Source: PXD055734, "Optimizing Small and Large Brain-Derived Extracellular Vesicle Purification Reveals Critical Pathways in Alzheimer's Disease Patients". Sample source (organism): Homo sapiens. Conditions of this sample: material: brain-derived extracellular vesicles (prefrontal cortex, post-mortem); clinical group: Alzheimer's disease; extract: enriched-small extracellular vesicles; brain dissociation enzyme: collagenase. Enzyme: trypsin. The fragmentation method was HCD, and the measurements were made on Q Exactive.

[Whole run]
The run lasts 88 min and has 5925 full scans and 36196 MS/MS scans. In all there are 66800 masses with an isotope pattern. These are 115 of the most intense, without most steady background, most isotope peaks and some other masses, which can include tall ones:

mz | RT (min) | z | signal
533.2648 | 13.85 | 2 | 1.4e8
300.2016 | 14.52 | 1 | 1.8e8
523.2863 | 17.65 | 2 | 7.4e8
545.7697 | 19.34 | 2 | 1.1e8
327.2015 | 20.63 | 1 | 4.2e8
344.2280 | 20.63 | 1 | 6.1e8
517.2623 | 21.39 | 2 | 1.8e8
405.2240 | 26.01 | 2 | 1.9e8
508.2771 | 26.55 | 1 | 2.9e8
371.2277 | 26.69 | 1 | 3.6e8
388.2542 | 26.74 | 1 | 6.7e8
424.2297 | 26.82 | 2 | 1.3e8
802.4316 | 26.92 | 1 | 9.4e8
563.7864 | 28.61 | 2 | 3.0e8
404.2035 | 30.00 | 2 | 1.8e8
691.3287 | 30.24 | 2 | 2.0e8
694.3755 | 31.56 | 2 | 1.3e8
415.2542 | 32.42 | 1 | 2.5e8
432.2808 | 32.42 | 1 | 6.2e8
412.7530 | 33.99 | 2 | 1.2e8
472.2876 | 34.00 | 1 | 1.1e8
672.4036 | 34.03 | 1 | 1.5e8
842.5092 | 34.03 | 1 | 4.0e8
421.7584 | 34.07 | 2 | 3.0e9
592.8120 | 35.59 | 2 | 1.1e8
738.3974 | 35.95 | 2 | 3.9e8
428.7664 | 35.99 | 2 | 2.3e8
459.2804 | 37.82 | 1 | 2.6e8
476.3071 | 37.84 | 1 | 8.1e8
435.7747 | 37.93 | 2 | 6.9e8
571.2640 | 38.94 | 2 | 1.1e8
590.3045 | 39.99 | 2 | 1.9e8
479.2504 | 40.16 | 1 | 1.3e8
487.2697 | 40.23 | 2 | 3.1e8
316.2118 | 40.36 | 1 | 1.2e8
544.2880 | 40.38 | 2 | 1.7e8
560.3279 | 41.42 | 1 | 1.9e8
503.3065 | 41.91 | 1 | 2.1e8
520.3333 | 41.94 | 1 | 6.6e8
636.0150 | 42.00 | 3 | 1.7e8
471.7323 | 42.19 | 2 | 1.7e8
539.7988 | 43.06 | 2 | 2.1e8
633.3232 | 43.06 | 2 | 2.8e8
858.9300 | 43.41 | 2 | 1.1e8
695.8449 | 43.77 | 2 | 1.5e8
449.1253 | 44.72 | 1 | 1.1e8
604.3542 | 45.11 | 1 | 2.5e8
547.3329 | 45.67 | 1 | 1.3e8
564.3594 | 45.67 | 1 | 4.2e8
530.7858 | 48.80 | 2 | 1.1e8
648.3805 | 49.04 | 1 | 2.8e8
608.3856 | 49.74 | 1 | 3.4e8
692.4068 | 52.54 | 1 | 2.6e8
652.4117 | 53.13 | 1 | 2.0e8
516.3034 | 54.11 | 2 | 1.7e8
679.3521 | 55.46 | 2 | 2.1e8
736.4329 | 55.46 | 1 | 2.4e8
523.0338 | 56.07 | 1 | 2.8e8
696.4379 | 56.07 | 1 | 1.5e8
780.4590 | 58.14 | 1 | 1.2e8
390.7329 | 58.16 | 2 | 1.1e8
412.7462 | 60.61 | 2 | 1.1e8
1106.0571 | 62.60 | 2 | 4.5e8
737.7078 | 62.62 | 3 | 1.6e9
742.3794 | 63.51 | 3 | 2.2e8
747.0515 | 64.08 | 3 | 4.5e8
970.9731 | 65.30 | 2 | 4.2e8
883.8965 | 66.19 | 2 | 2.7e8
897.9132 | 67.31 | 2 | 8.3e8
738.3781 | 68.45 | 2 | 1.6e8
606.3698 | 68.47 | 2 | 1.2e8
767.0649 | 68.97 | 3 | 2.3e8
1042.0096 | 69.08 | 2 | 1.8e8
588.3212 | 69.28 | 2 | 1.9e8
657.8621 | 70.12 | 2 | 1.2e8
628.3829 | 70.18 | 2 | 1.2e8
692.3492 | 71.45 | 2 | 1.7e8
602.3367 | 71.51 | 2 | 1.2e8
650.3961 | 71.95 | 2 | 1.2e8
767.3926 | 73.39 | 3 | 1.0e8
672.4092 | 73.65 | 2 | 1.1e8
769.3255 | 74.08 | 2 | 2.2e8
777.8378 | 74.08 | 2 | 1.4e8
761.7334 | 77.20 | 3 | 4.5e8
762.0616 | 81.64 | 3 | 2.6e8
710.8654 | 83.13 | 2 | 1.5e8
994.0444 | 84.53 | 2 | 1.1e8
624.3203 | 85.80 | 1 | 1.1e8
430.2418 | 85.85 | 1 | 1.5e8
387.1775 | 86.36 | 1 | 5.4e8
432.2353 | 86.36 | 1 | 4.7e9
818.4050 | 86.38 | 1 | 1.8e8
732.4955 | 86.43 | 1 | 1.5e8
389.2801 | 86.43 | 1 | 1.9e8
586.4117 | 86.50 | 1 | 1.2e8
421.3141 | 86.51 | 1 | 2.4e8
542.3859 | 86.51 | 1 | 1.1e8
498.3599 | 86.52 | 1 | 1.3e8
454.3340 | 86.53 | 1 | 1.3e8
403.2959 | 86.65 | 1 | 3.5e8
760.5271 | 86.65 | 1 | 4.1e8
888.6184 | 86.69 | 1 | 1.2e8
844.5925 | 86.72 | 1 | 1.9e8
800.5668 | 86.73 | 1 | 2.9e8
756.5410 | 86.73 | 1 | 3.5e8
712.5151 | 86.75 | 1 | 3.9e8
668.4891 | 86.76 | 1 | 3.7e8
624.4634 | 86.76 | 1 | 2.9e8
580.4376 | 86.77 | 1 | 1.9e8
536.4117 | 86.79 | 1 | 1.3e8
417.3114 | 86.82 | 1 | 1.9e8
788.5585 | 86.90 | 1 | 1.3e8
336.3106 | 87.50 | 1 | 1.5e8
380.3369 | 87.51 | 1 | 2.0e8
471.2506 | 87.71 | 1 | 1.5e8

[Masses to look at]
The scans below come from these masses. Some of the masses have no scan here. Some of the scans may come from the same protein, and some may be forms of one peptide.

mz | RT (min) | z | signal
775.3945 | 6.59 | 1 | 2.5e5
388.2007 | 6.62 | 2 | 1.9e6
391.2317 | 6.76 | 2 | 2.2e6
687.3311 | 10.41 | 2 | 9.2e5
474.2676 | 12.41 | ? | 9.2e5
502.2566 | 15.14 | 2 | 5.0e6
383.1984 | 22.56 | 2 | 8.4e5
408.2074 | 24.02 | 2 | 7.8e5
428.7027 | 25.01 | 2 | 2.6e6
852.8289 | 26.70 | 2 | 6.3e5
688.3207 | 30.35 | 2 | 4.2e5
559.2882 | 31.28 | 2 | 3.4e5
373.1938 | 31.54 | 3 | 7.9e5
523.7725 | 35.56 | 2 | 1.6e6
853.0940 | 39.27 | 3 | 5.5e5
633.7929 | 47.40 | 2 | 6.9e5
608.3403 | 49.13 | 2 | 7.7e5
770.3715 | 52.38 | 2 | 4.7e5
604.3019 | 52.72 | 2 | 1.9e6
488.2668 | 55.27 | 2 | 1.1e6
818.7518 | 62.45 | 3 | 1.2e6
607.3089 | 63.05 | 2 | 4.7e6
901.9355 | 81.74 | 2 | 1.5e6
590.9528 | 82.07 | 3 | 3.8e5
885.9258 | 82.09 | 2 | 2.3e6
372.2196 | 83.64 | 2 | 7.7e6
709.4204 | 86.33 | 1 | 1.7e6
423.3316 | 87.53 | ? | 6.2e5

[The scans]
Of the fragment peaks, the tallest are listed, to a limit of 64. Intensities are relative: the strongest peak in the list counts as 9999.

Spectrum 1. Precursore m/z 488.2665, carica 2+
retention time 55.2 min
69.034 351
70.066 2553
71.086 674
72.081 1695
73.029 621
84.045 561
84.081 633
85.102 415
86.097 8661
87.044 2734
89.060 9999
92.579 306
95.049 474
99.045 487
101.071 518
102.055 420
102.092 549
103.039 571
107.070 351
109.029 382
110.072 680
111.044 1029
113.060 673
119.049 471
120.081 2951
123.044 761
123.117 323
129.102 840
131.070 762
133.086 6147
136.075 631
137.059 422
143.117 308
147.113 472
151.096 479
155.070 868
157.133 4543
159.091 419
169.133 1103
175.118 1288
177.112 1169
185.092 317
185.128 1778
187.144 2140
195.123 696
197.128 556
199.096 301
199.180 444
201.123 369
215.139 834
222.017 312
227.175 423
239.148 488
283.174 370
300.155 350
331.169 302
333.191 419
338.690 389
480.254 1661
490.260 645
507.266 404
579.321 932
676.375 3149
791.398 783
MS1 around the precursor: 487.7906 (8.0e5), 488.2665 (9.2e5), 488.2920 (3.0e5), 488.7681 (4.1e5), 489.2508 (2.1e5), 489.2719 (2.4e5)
Ions assigned:
- y1 +R, 175.118
- y4 +SFA, 480.254
- y5 +V, 579.321
- y6 +P, 676.375
- y6++, 338.690
- y7 +D, 791.398
- b2 +AL, 185.128
- b3 +D, 300.155
- a2, 157.133
- imm. P, 70.066
- imm. V, 72.081
- imm. L/I, 86.097
- imm. F, 120.081
Match: ALDPVSFAR
How sure: high, 98%

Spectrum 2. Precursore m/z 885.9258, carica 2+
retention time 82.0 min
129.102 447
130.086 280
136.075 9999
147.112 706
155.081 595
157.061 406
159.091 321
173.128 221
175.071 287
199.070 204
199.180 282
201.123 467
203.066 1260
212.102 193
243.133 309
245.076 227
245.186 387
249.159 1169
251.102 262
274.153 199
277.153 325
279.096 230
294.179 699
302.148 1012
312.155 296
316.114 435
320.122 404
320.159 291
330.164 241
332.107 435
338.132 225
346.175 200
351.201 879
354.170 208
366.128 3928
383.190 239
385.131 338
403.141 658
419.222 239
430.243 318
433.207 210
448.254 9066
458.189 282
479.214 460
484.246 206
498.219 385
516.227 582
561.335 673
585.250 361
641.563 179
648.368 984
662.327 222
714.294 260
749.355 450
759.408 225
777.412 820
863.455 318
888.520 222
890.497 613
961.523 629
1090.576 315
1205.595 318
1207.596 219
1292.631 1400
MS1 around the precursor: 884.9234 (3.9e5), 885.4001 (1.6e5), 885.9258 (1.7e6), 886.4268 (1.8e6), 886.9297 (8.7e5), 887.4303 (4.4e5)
Ions assigned:
- y1 +K, 147.112
- y2 +F, 294.179
- y3 +G, 351.201
- y4 +P, 448.254
- y5 +L, 561.335
- y6 +S, 648.368
- y7 +E, 777.412
- y8 +L, 890.497
- y9 +A, 961.523
- y10 +E, 1090.576
- y11 +D, 1205.595
- y12 +S, 1292.631
- b2 +SD, 203.066
- b3 +Y, 366.128
- b4 +I, 479.214
- y1-H2O, 129.102
- y1-NH3, 130.086
- y2-NH3, 277.153
- y4-H2O, 430.243
- y7-H2O, 759.408
- a2, 175.071
- a3, 338.132
- internal PG, 155.081
- internal IS-CO, 173.128
- internal IS, 201.123
- internal LE, 243.133
- internal DE, 245.076
- internal DY-CO, 251.102
- internal DY, 279.096
- internal PGF, 302.148
- internal LES-H2O, 312.155
- internal DEA, 316.114
- internal LES, 330.164
- internal SDE, 332.107
- internal SDEA, 403.141
- imm. Y, 136.075
Match: SDYISDEALESLPGFK
How sure: high, 99%

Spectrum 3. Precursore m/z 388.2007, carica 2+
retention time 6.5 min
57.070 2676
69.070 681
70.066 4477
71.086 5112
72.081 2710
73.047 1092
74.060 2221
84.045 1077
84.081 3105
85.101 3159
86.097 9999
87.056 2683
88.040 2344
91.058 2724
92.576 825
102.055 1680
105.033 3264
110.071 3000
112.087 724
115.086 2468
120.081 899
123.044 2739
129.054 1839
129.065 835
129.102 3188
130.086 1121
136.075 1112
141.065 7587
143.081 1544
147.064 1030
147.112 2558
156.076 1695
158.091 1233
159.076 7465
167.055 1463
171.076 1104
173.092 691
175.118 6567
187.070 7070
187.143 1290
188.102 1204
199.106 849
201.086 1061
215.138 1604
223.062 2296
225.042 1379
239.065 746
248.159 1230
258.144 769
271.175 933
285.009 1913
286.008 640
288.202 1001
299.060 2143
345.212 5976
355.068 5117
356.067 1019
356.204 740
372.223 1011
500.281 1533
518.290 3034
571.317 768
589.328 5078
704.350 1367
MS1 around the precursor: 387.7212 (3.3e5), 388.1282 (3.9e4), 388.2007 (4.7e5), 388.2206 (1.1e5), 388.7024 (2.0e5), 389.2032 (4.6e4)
Ions assigned:
- y1 +R, 175.118
- y2 +L, 288.202
- y4 +ET, 518.290
- y5 +A, 589.328
- y6 +D, 704.350
- b2 +AD, 187.070
- y1-NH3, 158.091
- y2-NH3, 271.175
- y3-NH3, 372.223
- y4-H2O, 500.281
- y5-H2O, 571.317
- a2, 159.076
- imm. T, 74.060
- imm. E-H2O, 84.045
- imm. L/I, 86.097
- imm. D, 88.040
- imm. E, 102.055
- imm. R-NH3, 112.087
Match: ADAETLR
How sure: fairly high, 85%

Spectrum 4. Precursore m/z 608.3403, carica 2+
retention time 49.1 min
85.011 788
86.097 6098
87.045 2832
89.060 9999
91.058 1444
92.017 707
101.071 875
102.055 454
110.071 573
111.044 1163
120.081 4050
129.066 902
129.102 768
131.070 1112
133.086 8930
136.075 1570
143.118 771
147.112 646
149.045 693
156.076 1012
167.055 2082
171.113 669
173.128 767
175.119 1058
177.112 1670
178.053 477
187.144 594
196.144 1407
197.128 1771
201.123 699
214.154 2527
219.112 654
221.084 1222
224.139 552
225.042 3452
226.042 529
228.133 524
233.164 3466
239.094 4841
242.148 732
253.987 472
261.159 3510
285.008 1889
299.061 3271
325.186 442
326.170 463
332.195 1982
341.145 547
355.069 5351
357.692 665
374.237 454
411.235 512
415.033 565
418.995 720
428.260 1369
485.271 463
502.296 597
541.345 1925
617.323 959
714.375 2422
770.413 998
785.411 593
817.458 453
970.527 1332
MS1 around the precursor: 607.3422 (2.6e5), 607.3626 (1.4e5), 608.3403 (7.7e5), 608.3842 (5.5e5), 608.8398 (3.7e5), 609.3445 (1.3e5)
Ions assigned:
- y1 +K, 147.112
- y3 +NL, 374.237
- y5 +N(deam)Q, 617.323
- y6++ +P, 357.692
- y7 +A, 785.411
- b2 +LF, 261.159
- b3 +A, 332.195
- b5 +VA, 502.296
- b7 +PN(deam), 714.375
- y1-H2O, 129.102
- y4-NH3, 485.271
- a2, 233.164
- internal AVA, 242.148
- internal PN(deam)Q, 341.145
- imm. L/I, 86.097
- imm. Q, 101.071
- imm. F, 120.081
Match: LFAVAPN(deam)QNLK
How sure: fairly high, 90%

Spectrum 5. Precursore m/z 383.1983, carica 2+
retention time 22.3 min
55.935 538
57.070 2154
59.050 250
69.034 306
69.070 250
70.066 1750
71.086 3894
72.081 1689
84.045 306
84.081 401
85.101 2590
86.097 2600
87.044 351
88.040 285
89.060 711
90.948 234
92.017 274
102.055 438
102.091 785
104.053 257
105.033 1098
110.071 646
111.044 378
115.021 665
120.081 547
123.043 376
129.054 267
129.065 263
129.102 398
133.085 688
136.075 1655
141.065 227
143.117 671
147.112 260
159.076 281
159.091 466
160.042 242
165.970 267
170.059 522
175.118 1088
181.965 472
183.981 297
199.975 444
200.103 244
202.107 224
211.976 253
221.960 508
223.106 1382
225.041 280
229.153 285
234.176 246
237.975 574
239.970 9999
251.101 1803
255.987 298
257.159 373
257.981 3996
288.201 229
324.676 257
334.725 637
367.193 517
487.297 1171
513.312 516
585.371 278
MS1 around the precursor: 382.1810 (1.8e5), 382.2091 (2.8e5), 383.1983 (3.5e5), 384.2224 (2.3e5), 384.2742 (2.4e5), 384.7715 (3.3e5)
Ions assigned:
- y1 +R, 175.118
- y2 +L, 288.201
- y5 +GAA, 487.297
- a1, 88.040
- a2, 251.101
- imm. L/I, 86.097
- imm. Y, 136.075
Match: DYGAALR
How sure: fairly high, 85%

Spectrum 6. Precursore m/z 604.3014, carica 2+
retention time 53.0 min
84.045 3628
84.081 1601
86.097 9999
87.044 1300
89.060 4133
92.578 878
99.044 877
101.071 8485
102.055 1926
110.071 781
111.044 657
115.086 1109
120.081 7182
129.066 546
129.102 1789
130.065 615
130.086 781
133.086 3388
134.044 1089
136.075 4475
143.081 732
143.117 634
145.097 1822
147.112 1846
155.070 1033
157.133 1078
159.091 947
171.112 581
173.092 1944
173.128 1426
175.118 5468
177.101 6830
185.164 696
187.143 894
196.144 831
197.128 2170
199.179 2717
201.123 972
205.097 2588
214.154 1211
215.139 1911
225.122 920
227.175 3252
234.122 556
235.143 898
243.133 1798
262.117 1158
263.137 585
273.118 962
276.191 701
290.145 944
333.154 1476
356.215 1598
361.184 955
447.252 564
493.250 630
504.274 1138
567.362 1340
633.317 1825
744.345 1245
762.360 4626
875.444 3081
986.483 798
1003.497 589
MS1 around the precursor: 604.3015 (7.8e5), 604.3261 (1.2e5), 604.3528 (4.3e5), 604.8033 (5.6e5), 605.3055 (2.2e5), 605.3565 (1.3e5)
Ions assigned:
- y1 +R, 175.118
- y2 +D, 290.145
- y4 +TI, 504.274
- y5 +E, 633.317
- y6 +E, 762.360
- y7 +I, 875.444
- y8 +Q, 1003.497
- b2 +GF, 205.097
- b3 +Q, 333.154
- y2-NH3, 273.118
- y6-H2O, 744.345
- y8-NH3, 986.483
- y8-H2O++, 493.250
- a2, 177.101
- imm. E-H2O, 84.045
- imm. L/I, 86.097
- imm. Q, 101.071
- imm. E, 102.055
- imm. F, 120.081
Match: GFQIEETIDR
How sure: high, 99%

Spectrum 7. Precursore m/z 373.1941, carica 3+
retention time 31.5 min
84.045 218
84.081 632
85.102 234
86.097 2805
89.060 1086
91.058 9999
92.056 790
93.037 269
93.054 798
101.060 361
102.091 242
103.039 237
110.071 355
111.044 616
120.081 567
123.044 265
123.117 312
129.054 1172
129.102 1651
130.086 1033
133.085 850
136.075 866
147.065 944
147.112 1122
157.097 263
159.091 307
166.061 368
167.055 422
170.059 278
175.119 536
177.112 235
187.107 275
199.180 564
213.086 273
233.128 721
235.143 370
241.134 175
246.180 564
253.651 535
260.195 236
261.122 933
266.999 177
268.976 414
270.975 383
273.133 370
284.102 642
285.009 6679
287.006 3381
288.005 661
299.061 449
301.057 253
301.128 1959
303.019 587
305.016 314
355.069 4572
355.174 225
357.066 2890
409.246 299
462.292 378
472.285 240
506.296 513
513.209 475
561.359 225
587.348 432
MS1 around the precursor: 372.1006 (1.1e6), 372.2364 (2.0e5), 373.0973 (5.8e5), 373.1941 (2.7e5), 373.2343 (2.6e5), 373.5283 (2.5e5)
Ions assigned:
- y1 +K, 147.112
- y2 +V, 246.180
- y3 +Y, 409.246
- y4 +P, 506.296
- y4++, 253.651
- b2 +YH, 301.128
- b4 +PD, 513.209
- y1-H2O, 129.102
- y1-NH3, 130.086
- a2, 273.133
- imm. K-NH3, 84.081
- imm. H, 110.071
- imm. Y, 136.075
Match: YHPDVPYVK
How sure: fairly high, 90%

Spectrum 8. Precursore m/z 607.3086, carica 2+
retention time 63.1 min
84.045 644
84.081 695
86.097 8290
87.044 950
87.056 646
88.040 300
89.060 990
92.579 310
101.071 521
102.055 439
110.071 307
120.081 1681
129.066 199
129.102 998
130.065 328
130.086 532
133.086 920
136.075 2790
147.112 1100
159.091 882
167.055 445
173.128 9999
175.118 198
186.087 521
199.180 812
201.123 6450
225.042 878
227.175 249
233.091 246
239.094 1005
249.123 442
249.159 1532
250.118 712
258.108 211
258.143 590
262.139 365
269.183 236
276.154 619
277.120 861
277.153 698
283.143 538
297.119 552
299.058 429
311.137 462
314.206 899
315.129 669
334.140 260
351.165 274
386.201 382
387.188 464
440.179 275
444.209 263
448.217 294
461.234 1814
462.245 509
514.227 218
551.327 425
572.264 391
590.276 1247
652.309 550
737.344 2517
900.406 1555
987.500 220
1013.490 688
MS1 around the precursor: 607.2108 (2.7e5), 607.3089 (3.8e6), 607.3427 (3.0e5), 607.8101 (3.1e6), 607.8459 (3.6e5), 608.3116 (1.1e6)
Ions assigned:
- y1 +K, 147.112
- y2 +E, 276.154
- y4 +GQ, 461.234
- y5 +E, 590.276
- y6 +F, 737.344
- y7 +Y, 900.406
- y8 +L, 1013.490
- b2 +SL, 201.123
- b3 +L, 314.206
- y1-H2O, 129.102
- y1-NH3, 130.086
- y2-H2O, 258.143
- y3-H2O, 386.201
- y3-NH3, 387.188
- y4-NH3, 444.209
- y5-H2O, 572.264
- a2, 173.128
- internal GQ, 186.087
- internal LL-CO, 199.180
- internal LL, 227.175
- internal FE-CO, 249.123
- internal LY-CO, 249.159
- internal QE, 258.108
- internal FE, 277.120
- internal LY, 277.153
- internal YF-CO, 283.143
- internal EGQ-H2O, 297.119
- internal YF, 311.137
- internal EGQ, 315.129
- internal FEG, 334.140
- internal YFE, 440.179
- imm. E-H2O, 84.045
- imm. K-NH3, 84.081
- imm. L/I, 86.097
- imm. Q, 101.071
- imm. E, 102.055
- imm. F, 120.081
- imm. Y, 136.075
Match: SLLYFEGQEK
How sure: high, 99%

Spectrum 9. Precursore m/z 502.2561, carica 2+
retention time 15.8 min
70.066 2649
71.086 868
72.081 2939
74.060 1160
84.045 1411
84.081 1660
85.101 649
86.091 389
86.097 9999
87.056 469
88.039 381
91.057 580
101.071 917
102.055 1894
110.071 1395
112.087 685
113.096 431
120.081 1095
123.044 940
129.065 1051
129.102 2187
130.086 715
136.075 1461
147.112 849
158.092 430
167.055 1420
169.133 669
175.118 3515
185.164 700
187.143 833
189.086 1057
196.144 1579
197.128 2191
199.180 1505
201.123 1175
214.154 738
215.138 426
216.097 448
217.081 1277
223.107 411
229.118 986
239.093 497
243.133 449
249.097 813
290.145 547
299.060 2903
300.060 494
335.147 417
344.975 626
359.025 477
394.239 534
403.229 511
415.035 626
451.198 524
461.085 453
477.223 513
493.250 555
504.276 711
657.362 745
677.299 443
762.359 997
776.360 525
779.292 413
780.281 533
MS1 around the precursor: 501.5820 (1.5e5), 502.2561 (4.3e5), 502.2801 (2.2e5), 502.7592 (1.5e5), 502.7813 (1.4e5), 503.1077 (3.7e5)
Relative to scan 6, this peptide measures about 204.09 Da lighter. The peaks in common include scan 6's y1, y2, y4 and y6.
Ions assigned:
- y1 +R, 175.118
- y2 +D, 290.145
- y3 +I, 403.229
- y4 +T, 504.276
- y6 +EE, 762.359
- y1-NH3, 158.092
- a1, 101.071
- a2, 214.154
- parent-H2O++, 493.250
- imm. T, 74.060
- imm. E-H2O, 84.045
- imm. L/I, 86.097
- imm. D, 88.039
- imm. E, 102.055
- imm. R-NH3, 112.087
Match: QIEETIDR
How sure: fairly high, 85%

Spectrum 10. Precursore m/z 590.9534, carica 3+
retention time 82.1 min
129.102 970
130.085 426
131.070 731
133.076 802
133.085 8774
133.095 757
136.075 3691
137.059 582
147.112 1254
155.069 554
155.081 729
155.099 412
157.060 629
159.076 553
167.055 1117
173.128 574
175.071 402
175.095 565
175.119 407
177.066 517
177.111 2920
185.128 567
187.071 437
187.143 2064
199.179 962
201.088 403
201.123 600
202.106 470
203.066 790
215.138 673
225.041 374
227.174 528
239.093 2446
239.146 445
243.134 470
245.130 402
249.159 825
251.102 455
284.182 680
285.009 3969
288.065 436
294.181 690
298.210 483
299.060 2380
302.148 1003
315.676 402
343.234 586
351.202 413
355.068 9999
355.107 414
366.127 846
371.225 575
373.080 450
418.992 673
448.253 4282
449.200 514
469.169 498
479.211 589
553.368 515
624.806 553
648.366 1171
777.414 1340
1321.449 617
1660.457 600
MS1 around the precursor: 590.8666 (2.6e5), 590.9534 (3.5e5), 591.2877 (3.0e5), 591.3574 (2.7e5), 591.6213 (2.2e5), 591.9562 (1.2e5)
Same neutral mass as scan 2, at another charge and at about the same time. Shared peaks include scan 2's b3, b4, y1, y2, y3, y4, y6 and y7.
Ions assigned:
- y1 +K, 147.112
- y2 +F, 294.181
- y3 +G, 351.202
- y4 +P, 448.253
- y6 +SL, 648.366
- y7 +E, 777.414
- b2 +SD, 203.066
- b3 +Y, 366.127
- b4 +I, 479.211
- y1-H2O, 129.102
- y1-NH3, 130.085
- a2, 175.071
- internal PGF, 302.148
- imm. Y, 136.075
Match: SDYISDEALESLPGFK
How sure: high, 99%

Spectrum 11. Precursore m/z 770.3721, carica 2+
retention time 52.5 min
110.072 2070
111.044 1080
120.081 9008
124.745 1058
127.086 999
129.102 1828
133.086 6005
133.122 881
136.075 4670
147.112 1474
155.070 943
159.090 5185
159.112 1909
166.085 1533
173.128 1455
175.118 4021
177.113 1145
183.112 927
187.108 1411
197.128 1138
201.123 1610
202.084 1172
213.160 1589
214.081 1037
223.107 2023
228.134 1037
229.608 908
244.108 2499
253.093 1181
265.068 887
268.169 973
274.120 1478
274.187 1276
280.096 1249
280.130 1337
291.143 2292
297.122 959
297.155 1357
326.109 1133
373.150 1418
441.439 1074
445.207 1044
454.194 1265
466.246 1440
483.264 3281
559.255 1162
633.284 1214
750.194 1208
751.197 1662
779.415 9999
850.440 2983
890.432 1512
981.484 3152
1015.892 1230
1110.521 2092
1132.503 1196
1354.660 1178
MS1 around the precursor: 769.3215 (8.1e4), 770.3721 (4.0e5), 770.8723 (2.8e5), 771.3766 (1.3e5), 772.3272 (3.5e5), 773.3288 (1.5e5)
Ions assigned:
- y1 +R, 175.118
- y5, 483.264
- y9, 779.415
- y10 +A, 850.440
- y11 +M, 981.484
- y12 +E, 1110.521
- b2 +SV, 187.108
- b5 +GWE, 559.255
- y5-NH3, 466.246
- a2, 159.112
- internal APAG, 297.155
- internal GWE, 373.150
- imm. W, 159.090
Match: SVGWEMAPAGAPGPGR
How sure: fairly high, 90%

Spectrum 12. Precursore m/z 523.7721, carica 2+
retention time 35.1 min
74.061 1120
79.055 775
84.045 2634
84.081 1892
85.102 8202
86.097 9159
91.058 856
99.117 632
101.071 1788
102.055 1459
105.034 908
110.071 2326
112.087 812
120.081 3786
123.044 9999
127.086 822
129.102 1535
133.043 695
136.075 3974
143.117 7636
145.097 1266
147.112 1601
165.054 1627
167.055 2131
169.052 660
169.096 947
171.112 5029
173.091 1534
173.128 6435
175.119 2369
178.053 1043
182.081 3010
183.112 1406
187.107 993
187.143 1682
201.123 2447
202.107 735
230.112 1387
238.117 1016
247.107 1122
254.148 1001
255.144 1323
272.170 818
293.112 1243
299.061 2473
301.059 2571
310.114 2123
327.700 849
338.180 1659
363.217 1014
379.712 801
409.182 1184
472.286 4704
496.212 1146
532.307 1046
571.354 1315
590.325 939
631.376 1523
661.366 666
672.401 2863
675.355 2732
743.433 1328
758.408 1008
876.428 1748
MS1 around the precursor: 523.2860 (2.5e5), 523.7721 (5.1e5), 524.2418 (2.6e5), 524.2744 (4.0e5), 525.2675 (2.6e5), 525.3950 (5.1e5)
Ions assigned:
- y1 +R, 175.119
- y5, 675.355
- y5++, 338.180
- y7 +SN, 876.428
- b2 +AV, 171.112
- a2, 143.117
- imm. Q-NH3, 84.045
- imm. Q, 101.071
- imm. R-NH3, 112.087
- imm. F, 120.081
Match: AVSNPFQQR
How sure: fairly high, 90%

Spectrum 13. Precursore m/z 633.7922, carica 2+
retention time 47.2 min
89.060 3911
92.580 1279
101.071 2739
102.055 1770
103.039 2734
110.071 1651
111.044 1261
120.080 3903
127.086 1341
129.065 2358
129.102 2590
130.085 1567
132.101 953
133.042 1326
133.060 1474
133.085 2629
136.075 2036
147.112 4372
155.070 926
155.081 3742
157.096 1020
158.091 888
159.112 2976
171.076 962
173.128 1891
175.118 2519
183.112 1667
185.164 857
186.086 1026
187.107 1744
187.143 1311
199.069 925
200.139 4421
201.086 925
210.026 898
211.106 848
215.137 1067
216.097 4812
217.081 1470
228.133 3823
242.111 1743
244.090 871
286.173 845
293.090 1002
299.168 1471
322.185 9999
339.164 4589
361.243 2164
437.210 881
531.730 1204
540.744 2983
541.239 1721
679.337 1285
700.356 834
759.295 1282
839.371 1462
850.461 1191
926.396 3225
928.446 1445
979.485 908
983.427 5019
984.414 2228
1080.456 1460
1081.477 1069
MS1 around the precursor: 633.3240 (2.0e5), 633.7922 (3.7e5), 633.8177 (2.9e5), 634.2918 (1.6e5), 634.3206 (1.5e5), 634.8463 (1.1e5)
Ions assigned:
- y1 +R, 175.118
- y2 +F, 322.185
- y3 +D, 437.210
- y5 +LE, 679.337
- y6 +C(cam), 839.371
- y7 +S, 926.396
- y8 +G, 983.427
- y9++ +P, 540.744
- b2 +VS, 187.107
- y1-NH3, 158.091
- y9-H2O++, 531.730
- a2, 159.112
- internal SPG, 242.111
- imm. E, 102.055
- imm. F, 120.080
- imm. C(cam), 133.042
Match: VSPGSC(cam)LEDFR
How sure: high, 99%

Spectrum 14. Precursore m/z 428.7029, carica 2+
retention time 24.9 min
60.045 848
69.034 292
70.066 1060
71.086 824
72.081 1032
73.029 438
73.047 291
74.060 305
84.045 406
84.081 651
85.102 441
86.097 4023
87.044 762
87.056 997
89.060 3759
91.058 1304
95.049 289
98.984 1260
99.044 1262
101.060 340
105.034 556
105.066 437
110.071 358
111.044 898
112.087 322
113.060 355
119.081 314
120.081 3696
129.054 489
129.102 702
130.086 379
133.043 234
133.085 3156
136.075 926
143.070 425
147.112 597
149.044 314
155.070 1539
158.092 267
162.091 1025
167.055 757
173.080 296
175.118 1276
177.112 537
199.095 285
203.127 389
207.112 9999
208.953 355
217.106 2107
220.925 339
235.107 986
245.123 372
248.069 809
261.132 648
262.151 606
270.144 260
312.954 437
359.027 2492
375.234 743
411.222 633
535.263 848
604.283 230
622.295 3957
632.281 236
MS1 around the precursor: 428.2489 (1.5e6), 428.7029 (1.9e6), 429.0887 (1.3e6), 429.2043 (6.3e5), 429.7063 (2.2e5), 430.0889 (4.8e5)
Ions assigned:
- y1 +R, 175.118
- y2 +S, 262.151
- y3 +L, 375.234
- y4 +C(cam), 535.263
- y5 +S, 622.295
- b2 +SF, 235.107
- y1-NH3, 158.092
- y2-NH3, 245.123
- y5-H2O, 604.283
- a1, 60.045
- a2, 207.112
- internal SC(cam), 248.069
- imm. L/I, 86.097
- imm. R-NH3, 112.087
- imm. F, 120.081
- imm. C(cam), 133.043
Match: SFSC(cam)LSR
How sure: high, 98%

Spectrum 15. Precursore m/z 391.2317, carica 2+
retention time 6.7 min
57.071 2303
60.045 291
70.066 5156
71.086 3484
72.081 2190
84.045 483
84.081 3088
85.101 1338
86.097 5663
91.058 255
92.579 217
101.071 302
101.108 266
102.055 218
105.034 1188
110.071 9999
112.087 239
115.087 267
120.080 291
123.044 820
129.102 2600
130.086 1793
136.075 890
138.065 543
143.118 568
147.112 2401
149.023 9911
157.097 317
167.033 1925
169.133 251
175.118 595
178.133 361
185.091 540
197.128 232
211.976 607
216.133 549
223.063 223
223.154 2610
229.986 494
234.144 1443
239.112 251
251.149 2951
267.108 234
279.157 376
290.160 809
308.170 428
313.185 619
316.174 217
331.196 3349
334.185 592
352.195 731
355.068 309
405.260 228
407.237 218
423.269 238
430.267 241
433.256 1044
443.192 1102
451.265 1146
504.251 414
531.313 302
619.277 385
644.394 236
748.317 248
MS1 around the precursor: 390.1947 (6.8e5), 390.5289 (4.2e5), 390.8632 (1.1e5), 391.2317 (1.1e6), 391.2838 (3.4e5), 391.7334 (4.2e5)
Ions assigned:
- y1 +K, 147.112
- y2 +S, 234.144
- y3 +P, 331.196
- y5 +SI, 531.313
- y6 +L, 644.394
- b2 +HL, 251.149
- b4 +SI, 451.265
- y1-H2O, 129.102
- y1-NH3, 130.086
- y2-H2O, 216.133
- y3-H2O, 313.185
- b4-H2O, 433.256
- a2, 223.154
- a4, 423.269
- internal PS-CO, 157.097
- internal PS, 185.091
- imm. S, 60.045
- imm. P, 70.066
- imm. K-NH3, 84.081
- imm. L/I, 86.097
- imm. K, 101.108
- imm. H, 110.071
Match: HLSIPSK
How sure: high, 99%

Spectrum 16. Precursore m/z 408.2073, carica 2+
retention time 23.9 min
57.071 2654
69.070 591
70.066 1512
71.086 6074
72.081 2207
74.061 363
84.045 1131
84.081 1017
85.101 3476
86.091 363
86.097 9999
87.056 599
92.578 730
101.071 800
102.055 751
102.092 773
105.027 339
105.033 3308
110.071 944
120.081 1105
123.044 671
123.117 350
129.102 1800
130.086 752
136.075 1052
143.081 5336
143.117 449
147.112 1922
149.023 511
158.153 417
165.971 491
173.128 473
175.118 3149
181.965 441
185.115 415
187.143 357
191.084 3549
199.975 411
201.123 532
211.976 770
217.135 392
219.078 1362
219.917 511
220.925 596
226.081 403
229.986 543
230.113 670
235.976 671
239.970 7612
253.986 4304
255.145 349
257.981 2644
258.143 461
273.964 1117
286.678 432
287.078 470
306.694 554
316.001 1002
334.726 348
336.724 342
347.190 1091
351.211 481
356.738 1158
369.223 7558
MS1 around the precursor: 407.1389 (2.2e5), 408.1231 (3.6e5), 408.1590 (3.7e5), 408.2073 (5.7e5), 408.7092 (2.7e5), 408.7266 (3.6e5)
Ions assigned:
- y1 +R, 175.118
- y3 +PP, 369.223
- b2 +SM, 219.078
- y2-NH3, 255.145
- y3-H2O, 351.211
- a2, 191.084
- imm. P, 70.066
- imm. L/I, 86.097
Match: SMIDPPR
How sure: medium, 65%

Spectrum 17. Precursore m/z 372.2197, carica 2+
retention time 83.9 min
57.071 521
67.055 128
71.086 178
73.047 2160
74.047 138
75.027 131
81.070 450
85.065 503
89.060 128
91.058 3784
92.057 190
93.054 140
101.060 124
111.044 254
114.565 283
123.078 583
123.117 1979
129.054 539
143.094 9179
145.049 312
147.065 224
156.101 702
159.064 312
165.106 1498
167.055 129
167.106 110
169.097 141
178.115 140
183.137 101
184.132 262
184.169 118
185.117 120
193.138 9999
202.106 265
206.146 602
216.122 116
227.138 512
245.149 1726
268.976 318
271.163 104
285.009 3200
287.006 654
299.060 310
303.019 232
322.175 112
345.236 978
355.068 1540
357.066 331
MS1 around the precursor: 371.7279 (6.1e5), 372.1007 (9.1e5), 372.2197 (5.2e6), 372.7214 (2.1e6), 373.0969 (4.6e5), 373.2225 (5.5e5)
Ions assigned: no ion series assigned
Match: none found

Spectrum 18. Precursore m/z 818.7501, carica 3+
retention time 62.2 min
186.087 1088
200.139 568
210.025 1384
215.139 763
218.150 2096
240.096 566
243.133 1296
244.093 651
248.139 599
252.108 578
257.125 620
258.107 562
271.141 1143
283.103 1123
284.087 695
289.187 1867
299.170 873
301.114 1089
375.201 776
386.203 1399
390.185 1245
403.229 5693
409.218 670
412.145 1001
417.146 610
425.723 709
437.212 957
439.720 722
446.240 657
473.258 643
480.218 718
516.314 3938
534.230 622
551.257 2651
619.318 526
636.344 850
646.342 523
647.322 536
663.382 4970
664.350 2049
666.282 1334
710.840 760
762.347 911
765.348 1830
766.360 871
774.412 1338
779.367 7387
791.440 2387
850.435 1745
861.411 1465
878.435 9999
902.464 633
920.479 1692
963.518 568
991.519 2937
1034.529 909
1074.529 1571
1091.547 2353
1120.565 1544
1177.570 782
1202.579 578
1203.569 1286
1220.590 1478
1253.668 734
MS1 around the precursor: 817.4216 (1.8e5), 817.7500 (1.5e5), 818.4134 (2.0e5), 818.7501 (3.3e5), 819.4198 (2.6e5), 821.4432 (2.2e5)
Ions assigned:
- y2 +AK, 218.150
- y4 +AN, 403.229
- y8, 878.435
- y8++, 439.720
- y9 +L, 991.519
- y16++, 902.464
- b6, 779.367
- b6++, 390.185
- y2-H2O, 200.139
- y4-NH3, 386.203
- y8-NH3, 861.411
- b6-NH3, 762.347
- internal ANA, 257.125
Match: YFDPKQTDVLQQLSIQM(ox)ANAK
How sure: low, 40%

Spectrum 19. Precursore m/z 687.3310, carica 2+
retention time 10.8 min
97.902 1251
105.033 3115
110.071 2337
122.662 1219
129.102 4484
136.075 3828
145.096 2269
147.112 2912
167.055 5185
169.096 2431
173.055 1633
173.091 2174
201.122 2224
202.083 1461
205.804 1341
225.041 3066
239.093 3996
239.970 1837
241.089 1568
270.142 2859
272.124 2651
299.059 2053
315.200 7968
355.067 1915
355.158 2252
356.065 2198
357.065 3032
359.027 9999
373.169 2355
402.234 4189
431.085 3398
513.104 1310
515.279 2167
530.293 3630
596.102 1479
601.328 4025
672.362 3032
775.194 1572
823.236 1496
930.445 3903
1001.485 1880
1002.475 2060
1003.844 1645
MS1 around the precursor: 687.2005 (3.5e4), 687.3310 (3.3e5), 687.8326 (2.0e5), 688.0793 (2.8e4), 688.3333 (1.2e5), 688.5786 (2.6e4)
Ions assigned:
- y1 +K, 147.112
- y3 +PA, 315.200
- y4 +S, 402.234
- y6 +GA, 530.293
- y7 +A, 601.328
- y8 +A, 672.362
- y10 +EE, 930.445
- y11 +A, 1001.485
- b2 +GD, 173.055
- b3 +V, 272.124
- b4 +T, 373.169
- y1-H2O, 129.102
- y2-NH3, 201.122
- b4-H2O, 355.158
Match: GDVTAEEAAGASPAK
How sure: high, 99%

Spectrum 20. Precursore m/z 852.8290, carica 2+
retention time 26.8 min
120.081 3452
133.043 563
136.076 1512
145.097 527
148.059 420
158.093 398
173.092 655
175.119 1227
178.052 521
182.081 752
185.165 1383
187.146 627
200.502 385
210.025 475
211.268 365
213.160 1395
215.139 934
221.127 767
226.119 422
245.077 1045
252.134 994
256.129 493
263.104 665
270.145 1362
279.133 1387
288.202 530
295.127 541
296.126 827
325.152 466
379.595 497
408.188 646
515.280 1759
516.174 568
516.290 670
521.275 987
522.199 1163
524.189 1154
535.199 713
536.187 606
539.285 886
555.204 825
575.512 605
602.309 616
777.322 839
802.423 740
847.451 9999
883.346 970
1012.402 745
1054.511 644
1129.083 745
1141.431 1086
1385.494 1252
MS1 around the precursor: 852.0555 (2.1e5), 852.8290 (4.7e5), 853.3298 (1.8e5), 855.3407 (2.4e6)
Ions assigned:
- y1 +E, 148.059
- y4 +EYD, 555.204
- y7 +GRD, 883.346
- y8 +E, 1012.402
- y9 +E, 1141.431
- y11 +DE, 1385.494
- b2 +AT, 173.092
- y2-H2O, 245.077
- a2, 145.097
- imm. F, 120.081
- imm. Y, 136.076
Match: ATFDEEEGRDEYDE
How sure: high, 99%

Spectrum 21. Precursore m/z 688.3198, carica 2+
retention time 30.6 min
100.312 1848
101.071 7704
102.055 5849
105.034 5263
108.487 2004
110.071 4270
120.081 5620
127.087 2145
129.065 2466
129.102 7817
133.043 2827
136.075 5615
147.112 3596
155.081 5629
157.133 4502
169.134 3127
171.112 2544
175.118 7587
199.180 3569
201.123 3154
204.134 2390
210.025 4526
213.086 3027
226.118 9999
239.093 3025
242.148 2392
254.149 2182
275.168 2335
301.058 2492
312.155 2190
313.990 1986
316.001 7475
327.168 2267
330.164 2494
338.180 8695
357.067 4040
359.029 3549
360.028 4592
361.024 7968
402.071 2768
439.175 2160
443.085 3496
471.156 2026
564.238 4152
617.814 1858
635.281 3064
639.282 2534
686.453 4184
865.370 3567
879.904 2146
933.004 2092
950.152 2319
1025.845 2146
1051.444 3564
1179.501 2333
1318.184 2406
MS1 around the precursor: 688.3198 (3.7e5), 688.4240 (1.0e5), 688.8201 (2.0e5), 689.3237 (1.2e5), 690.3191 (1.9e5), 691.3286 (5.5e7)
Ions assigned:
- y1 +K, 147.112
- y2 +Q, 275.168
- y4 +C(cam)E, 564.238
- y5 +A, 635.281
- y7 +TE, 865.370
- y8 +W, 1051.444
- y10 +GA, 1179.501
- b3 +VPG, 254.149
- y1-H2O, 129.102
- a2, 169.134
- imm. Q, 101.071
- imm. E, 102.055
- imm. C(cam), 133.043
Match: VPGAWTEAC(cam)EQK
How sure: fairly high, 90%

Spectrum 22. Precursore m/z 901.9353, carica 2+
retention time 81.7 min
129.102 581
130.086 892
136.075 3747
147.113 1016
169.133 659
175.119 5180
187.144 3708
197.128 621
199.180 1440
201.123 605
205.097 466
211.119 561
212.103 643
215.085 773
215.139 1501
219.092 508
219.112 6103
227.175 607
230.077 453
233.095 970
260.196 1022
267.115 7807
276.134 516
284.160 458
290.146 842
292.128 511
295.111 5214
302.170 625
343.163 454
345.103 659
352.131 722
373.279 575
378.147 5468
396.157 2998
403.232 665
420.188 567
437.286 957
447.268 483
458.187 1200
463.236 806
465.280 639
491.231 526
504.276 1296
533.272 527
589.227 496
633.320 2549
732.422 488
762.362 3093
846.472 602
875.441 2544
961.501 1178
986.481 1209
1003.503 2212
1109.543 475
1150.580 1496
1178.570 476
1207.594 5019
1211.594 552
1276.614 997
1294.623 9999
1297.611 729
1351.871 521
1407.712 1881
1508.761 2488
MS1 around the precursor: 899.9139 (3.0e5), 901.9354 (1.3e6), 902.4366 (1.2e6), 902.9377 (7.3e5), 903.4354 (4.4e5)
Against scan 6, this peptide measures about 595.27 Da heavier. Recurring here: that scan's y1, y2, y4, y5, y6, y7 and y8.
Ions assigned:
- y1 +R, 175.119
- y2 +D, 290.146
- y3 +I, 403.232
- y4 +T, 504.276
- y5 +E, 633.320
- y6 +E, 762.362
- y7 +I, 875.441
- y8 +Q, 1003.503
- y9 +F, 1150.580
- y10 +G, 1207.594
- y11 +S, 1294.623
- y12 +I, 1407.712
- y13 +T, 1508.761
- b2 +YM, 295.111
- b3 +T, 396.157
- y8-NH3, 986.481
- y11-H2O, 1276.614
- b3-H2O, 378.147
- b4-H2O, 491.231
- a2, 267.115
- internal TI-CO, 187.144
- internal TI-H2O, 197.128
- internal IS, 201.123
- internal GF, 205.097
- internal MT-H2O, 215.085
- internal TI, 215.139
- internal MT, 233.095
- internal FQ, 276.134
- internal TIS-H2O, 284.160
- internal SGF, 292.128
- internal TIS, 302.170
- internal SGFQ, 420.188
- imm. Y, 136.075
Match: YMTISGFQIEETIDR
How sure: high, 99%

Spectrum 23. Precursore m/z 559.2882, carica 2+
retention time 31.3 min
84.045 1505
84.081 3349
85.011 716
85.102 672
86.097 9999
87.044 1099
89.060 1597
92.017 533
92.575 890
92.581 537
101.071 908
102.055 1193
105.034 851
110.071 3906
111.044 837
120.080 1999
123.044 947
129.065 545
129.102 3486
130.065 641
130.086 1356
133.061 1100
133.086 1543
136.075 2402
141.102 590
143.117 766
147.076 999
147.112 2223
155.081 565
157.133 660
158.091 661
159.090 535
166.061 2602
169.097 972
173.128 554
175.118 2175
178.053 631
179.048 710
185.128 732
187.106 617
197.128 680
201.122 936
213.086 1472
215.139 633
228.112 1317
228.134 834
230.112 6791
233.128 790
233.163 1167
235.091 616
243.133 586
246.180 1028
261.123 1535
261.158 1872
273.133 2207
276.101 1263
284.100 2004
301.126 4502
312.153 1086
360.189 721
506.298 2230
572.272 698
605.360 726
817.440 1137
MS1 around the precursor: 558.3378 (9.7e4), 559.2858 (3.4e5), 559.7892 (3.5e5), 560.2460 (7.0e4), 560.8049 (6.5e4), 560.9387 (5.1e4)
Same neutral mass as scan 7, at another charge and at about the same time. Recurring here: that scan's b2, y1, y2 and y4.
Ions assigned:
- y1 +K, 147.112
- y2 +V, 246.180
- y4 +PY, 506.298
- y5 +V, 605.360
- y7 +PD, 817.440
- b2 +YH, 301.126
- y1-H2O, 129.102
- y1-NH3, 130.086
- a2, 273.133
- internal PDV, 312.153
- internal VPY, 360.189
- internal PDVPY, 572.272
- imm. K-NH3, 84.081
- imm. H, 110.071
- imm. Y, 136.075
Match: YHPDVPYVK
How sure: high, 99%

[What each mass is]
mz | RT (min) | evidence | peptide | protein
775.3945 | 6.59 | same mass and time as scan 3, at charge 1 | ADAETLR | ANXA5
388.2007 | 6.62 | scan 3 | ADAETLR | ANXA5
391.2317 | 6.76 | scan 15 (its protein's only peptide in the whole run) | HLSIPSK | CFAP91 (rests on one peptide)
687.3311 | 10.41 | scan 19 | GDVTAEEAAGASPAK | MARCKSL1
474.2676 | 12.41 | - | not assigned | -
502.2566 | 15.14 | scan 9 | QIEETIDR | ANXA5
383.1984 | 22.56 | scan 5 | DYGAALR | TTYH1
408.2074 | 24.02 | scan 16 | SMIDPPR (uncertain) | ATP1A2 (or a close relative), if the peptide is right
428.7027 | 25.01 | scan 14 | SFSC(cam)LSR | KRT2 (or a close relative), a contaminant
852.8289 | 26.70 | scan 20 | ATFDEEEGRDEYDE | SLC4A1
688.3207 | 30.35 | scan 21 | VPGAWTEAC(cam)EQK | ALDH1L1
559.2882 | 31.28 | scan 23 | YHPDVPYVK | SLC4A1
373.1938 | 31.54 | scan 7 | YHPDVPYVK | SLC4A1
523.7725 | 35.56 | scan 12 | AVSNPFQQR | TTYH1
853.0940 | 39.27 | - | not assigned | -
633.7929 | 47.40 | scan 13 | VSPGSC(cam)LEDFR | COL4A2 (or a close relative)
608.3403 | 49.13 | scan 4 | LFAVAPN(deam)QNLK | COL6A2
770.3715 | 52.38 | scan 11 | SVGWEMAPAGAPGPGR | IGSF8
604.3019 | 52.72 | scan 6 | GFQIEETIDR | ANXA5
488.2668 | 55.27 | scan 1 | ALDPVSFAR | SYNGR3
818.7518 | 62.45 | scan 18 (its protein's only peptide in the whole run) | YFDPKQTDVLQQLSIQM(ox)ANAK (only a guess) | DYNC1H1, if the peptide is right (rests on one peptide)
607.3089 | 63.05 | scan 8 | SLLYFEGQEK | COL4A2
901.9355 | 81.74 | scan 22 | YMTISGFQIEETIDR | ANXA5
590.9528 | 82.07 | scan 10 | SDYISDEALESLPGFK | ENPP6
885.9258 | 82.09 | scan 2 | SDYISDEALESLPGFK | ENPP6
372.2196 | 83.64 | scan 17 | not assigned | -
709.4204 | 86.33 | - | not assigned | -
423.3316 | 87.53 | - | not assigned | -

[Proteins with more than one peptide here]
- Scans 3, 6, 9 and 22: 4 peptides of Annexin A5 (ANXA5, P08758). These scans cover residues 19-25 and 213-227 of its 320 residues.
- Scans 5 and 12: 2 peptides of Protein tweety homolog 1 (TTYH1, Q9H313). These scans cover residues 306-314 and 376-382 of its 450 residues.
- Scans 7, 20 and 23: 2 peptides of Band 3 anion transport protein (SLC4A1, P02730). These scans cover residues 818-826 and 893-906 of its 911 residues.
- Scans 8 and 13: 2 peptides of Collagen alpha-2(IV) chain (COL4A2, P08572). These scans cover residues 1516-1525 and 1641-1651 of its 1712 residues. 1 of the peptides could also come from a close relative.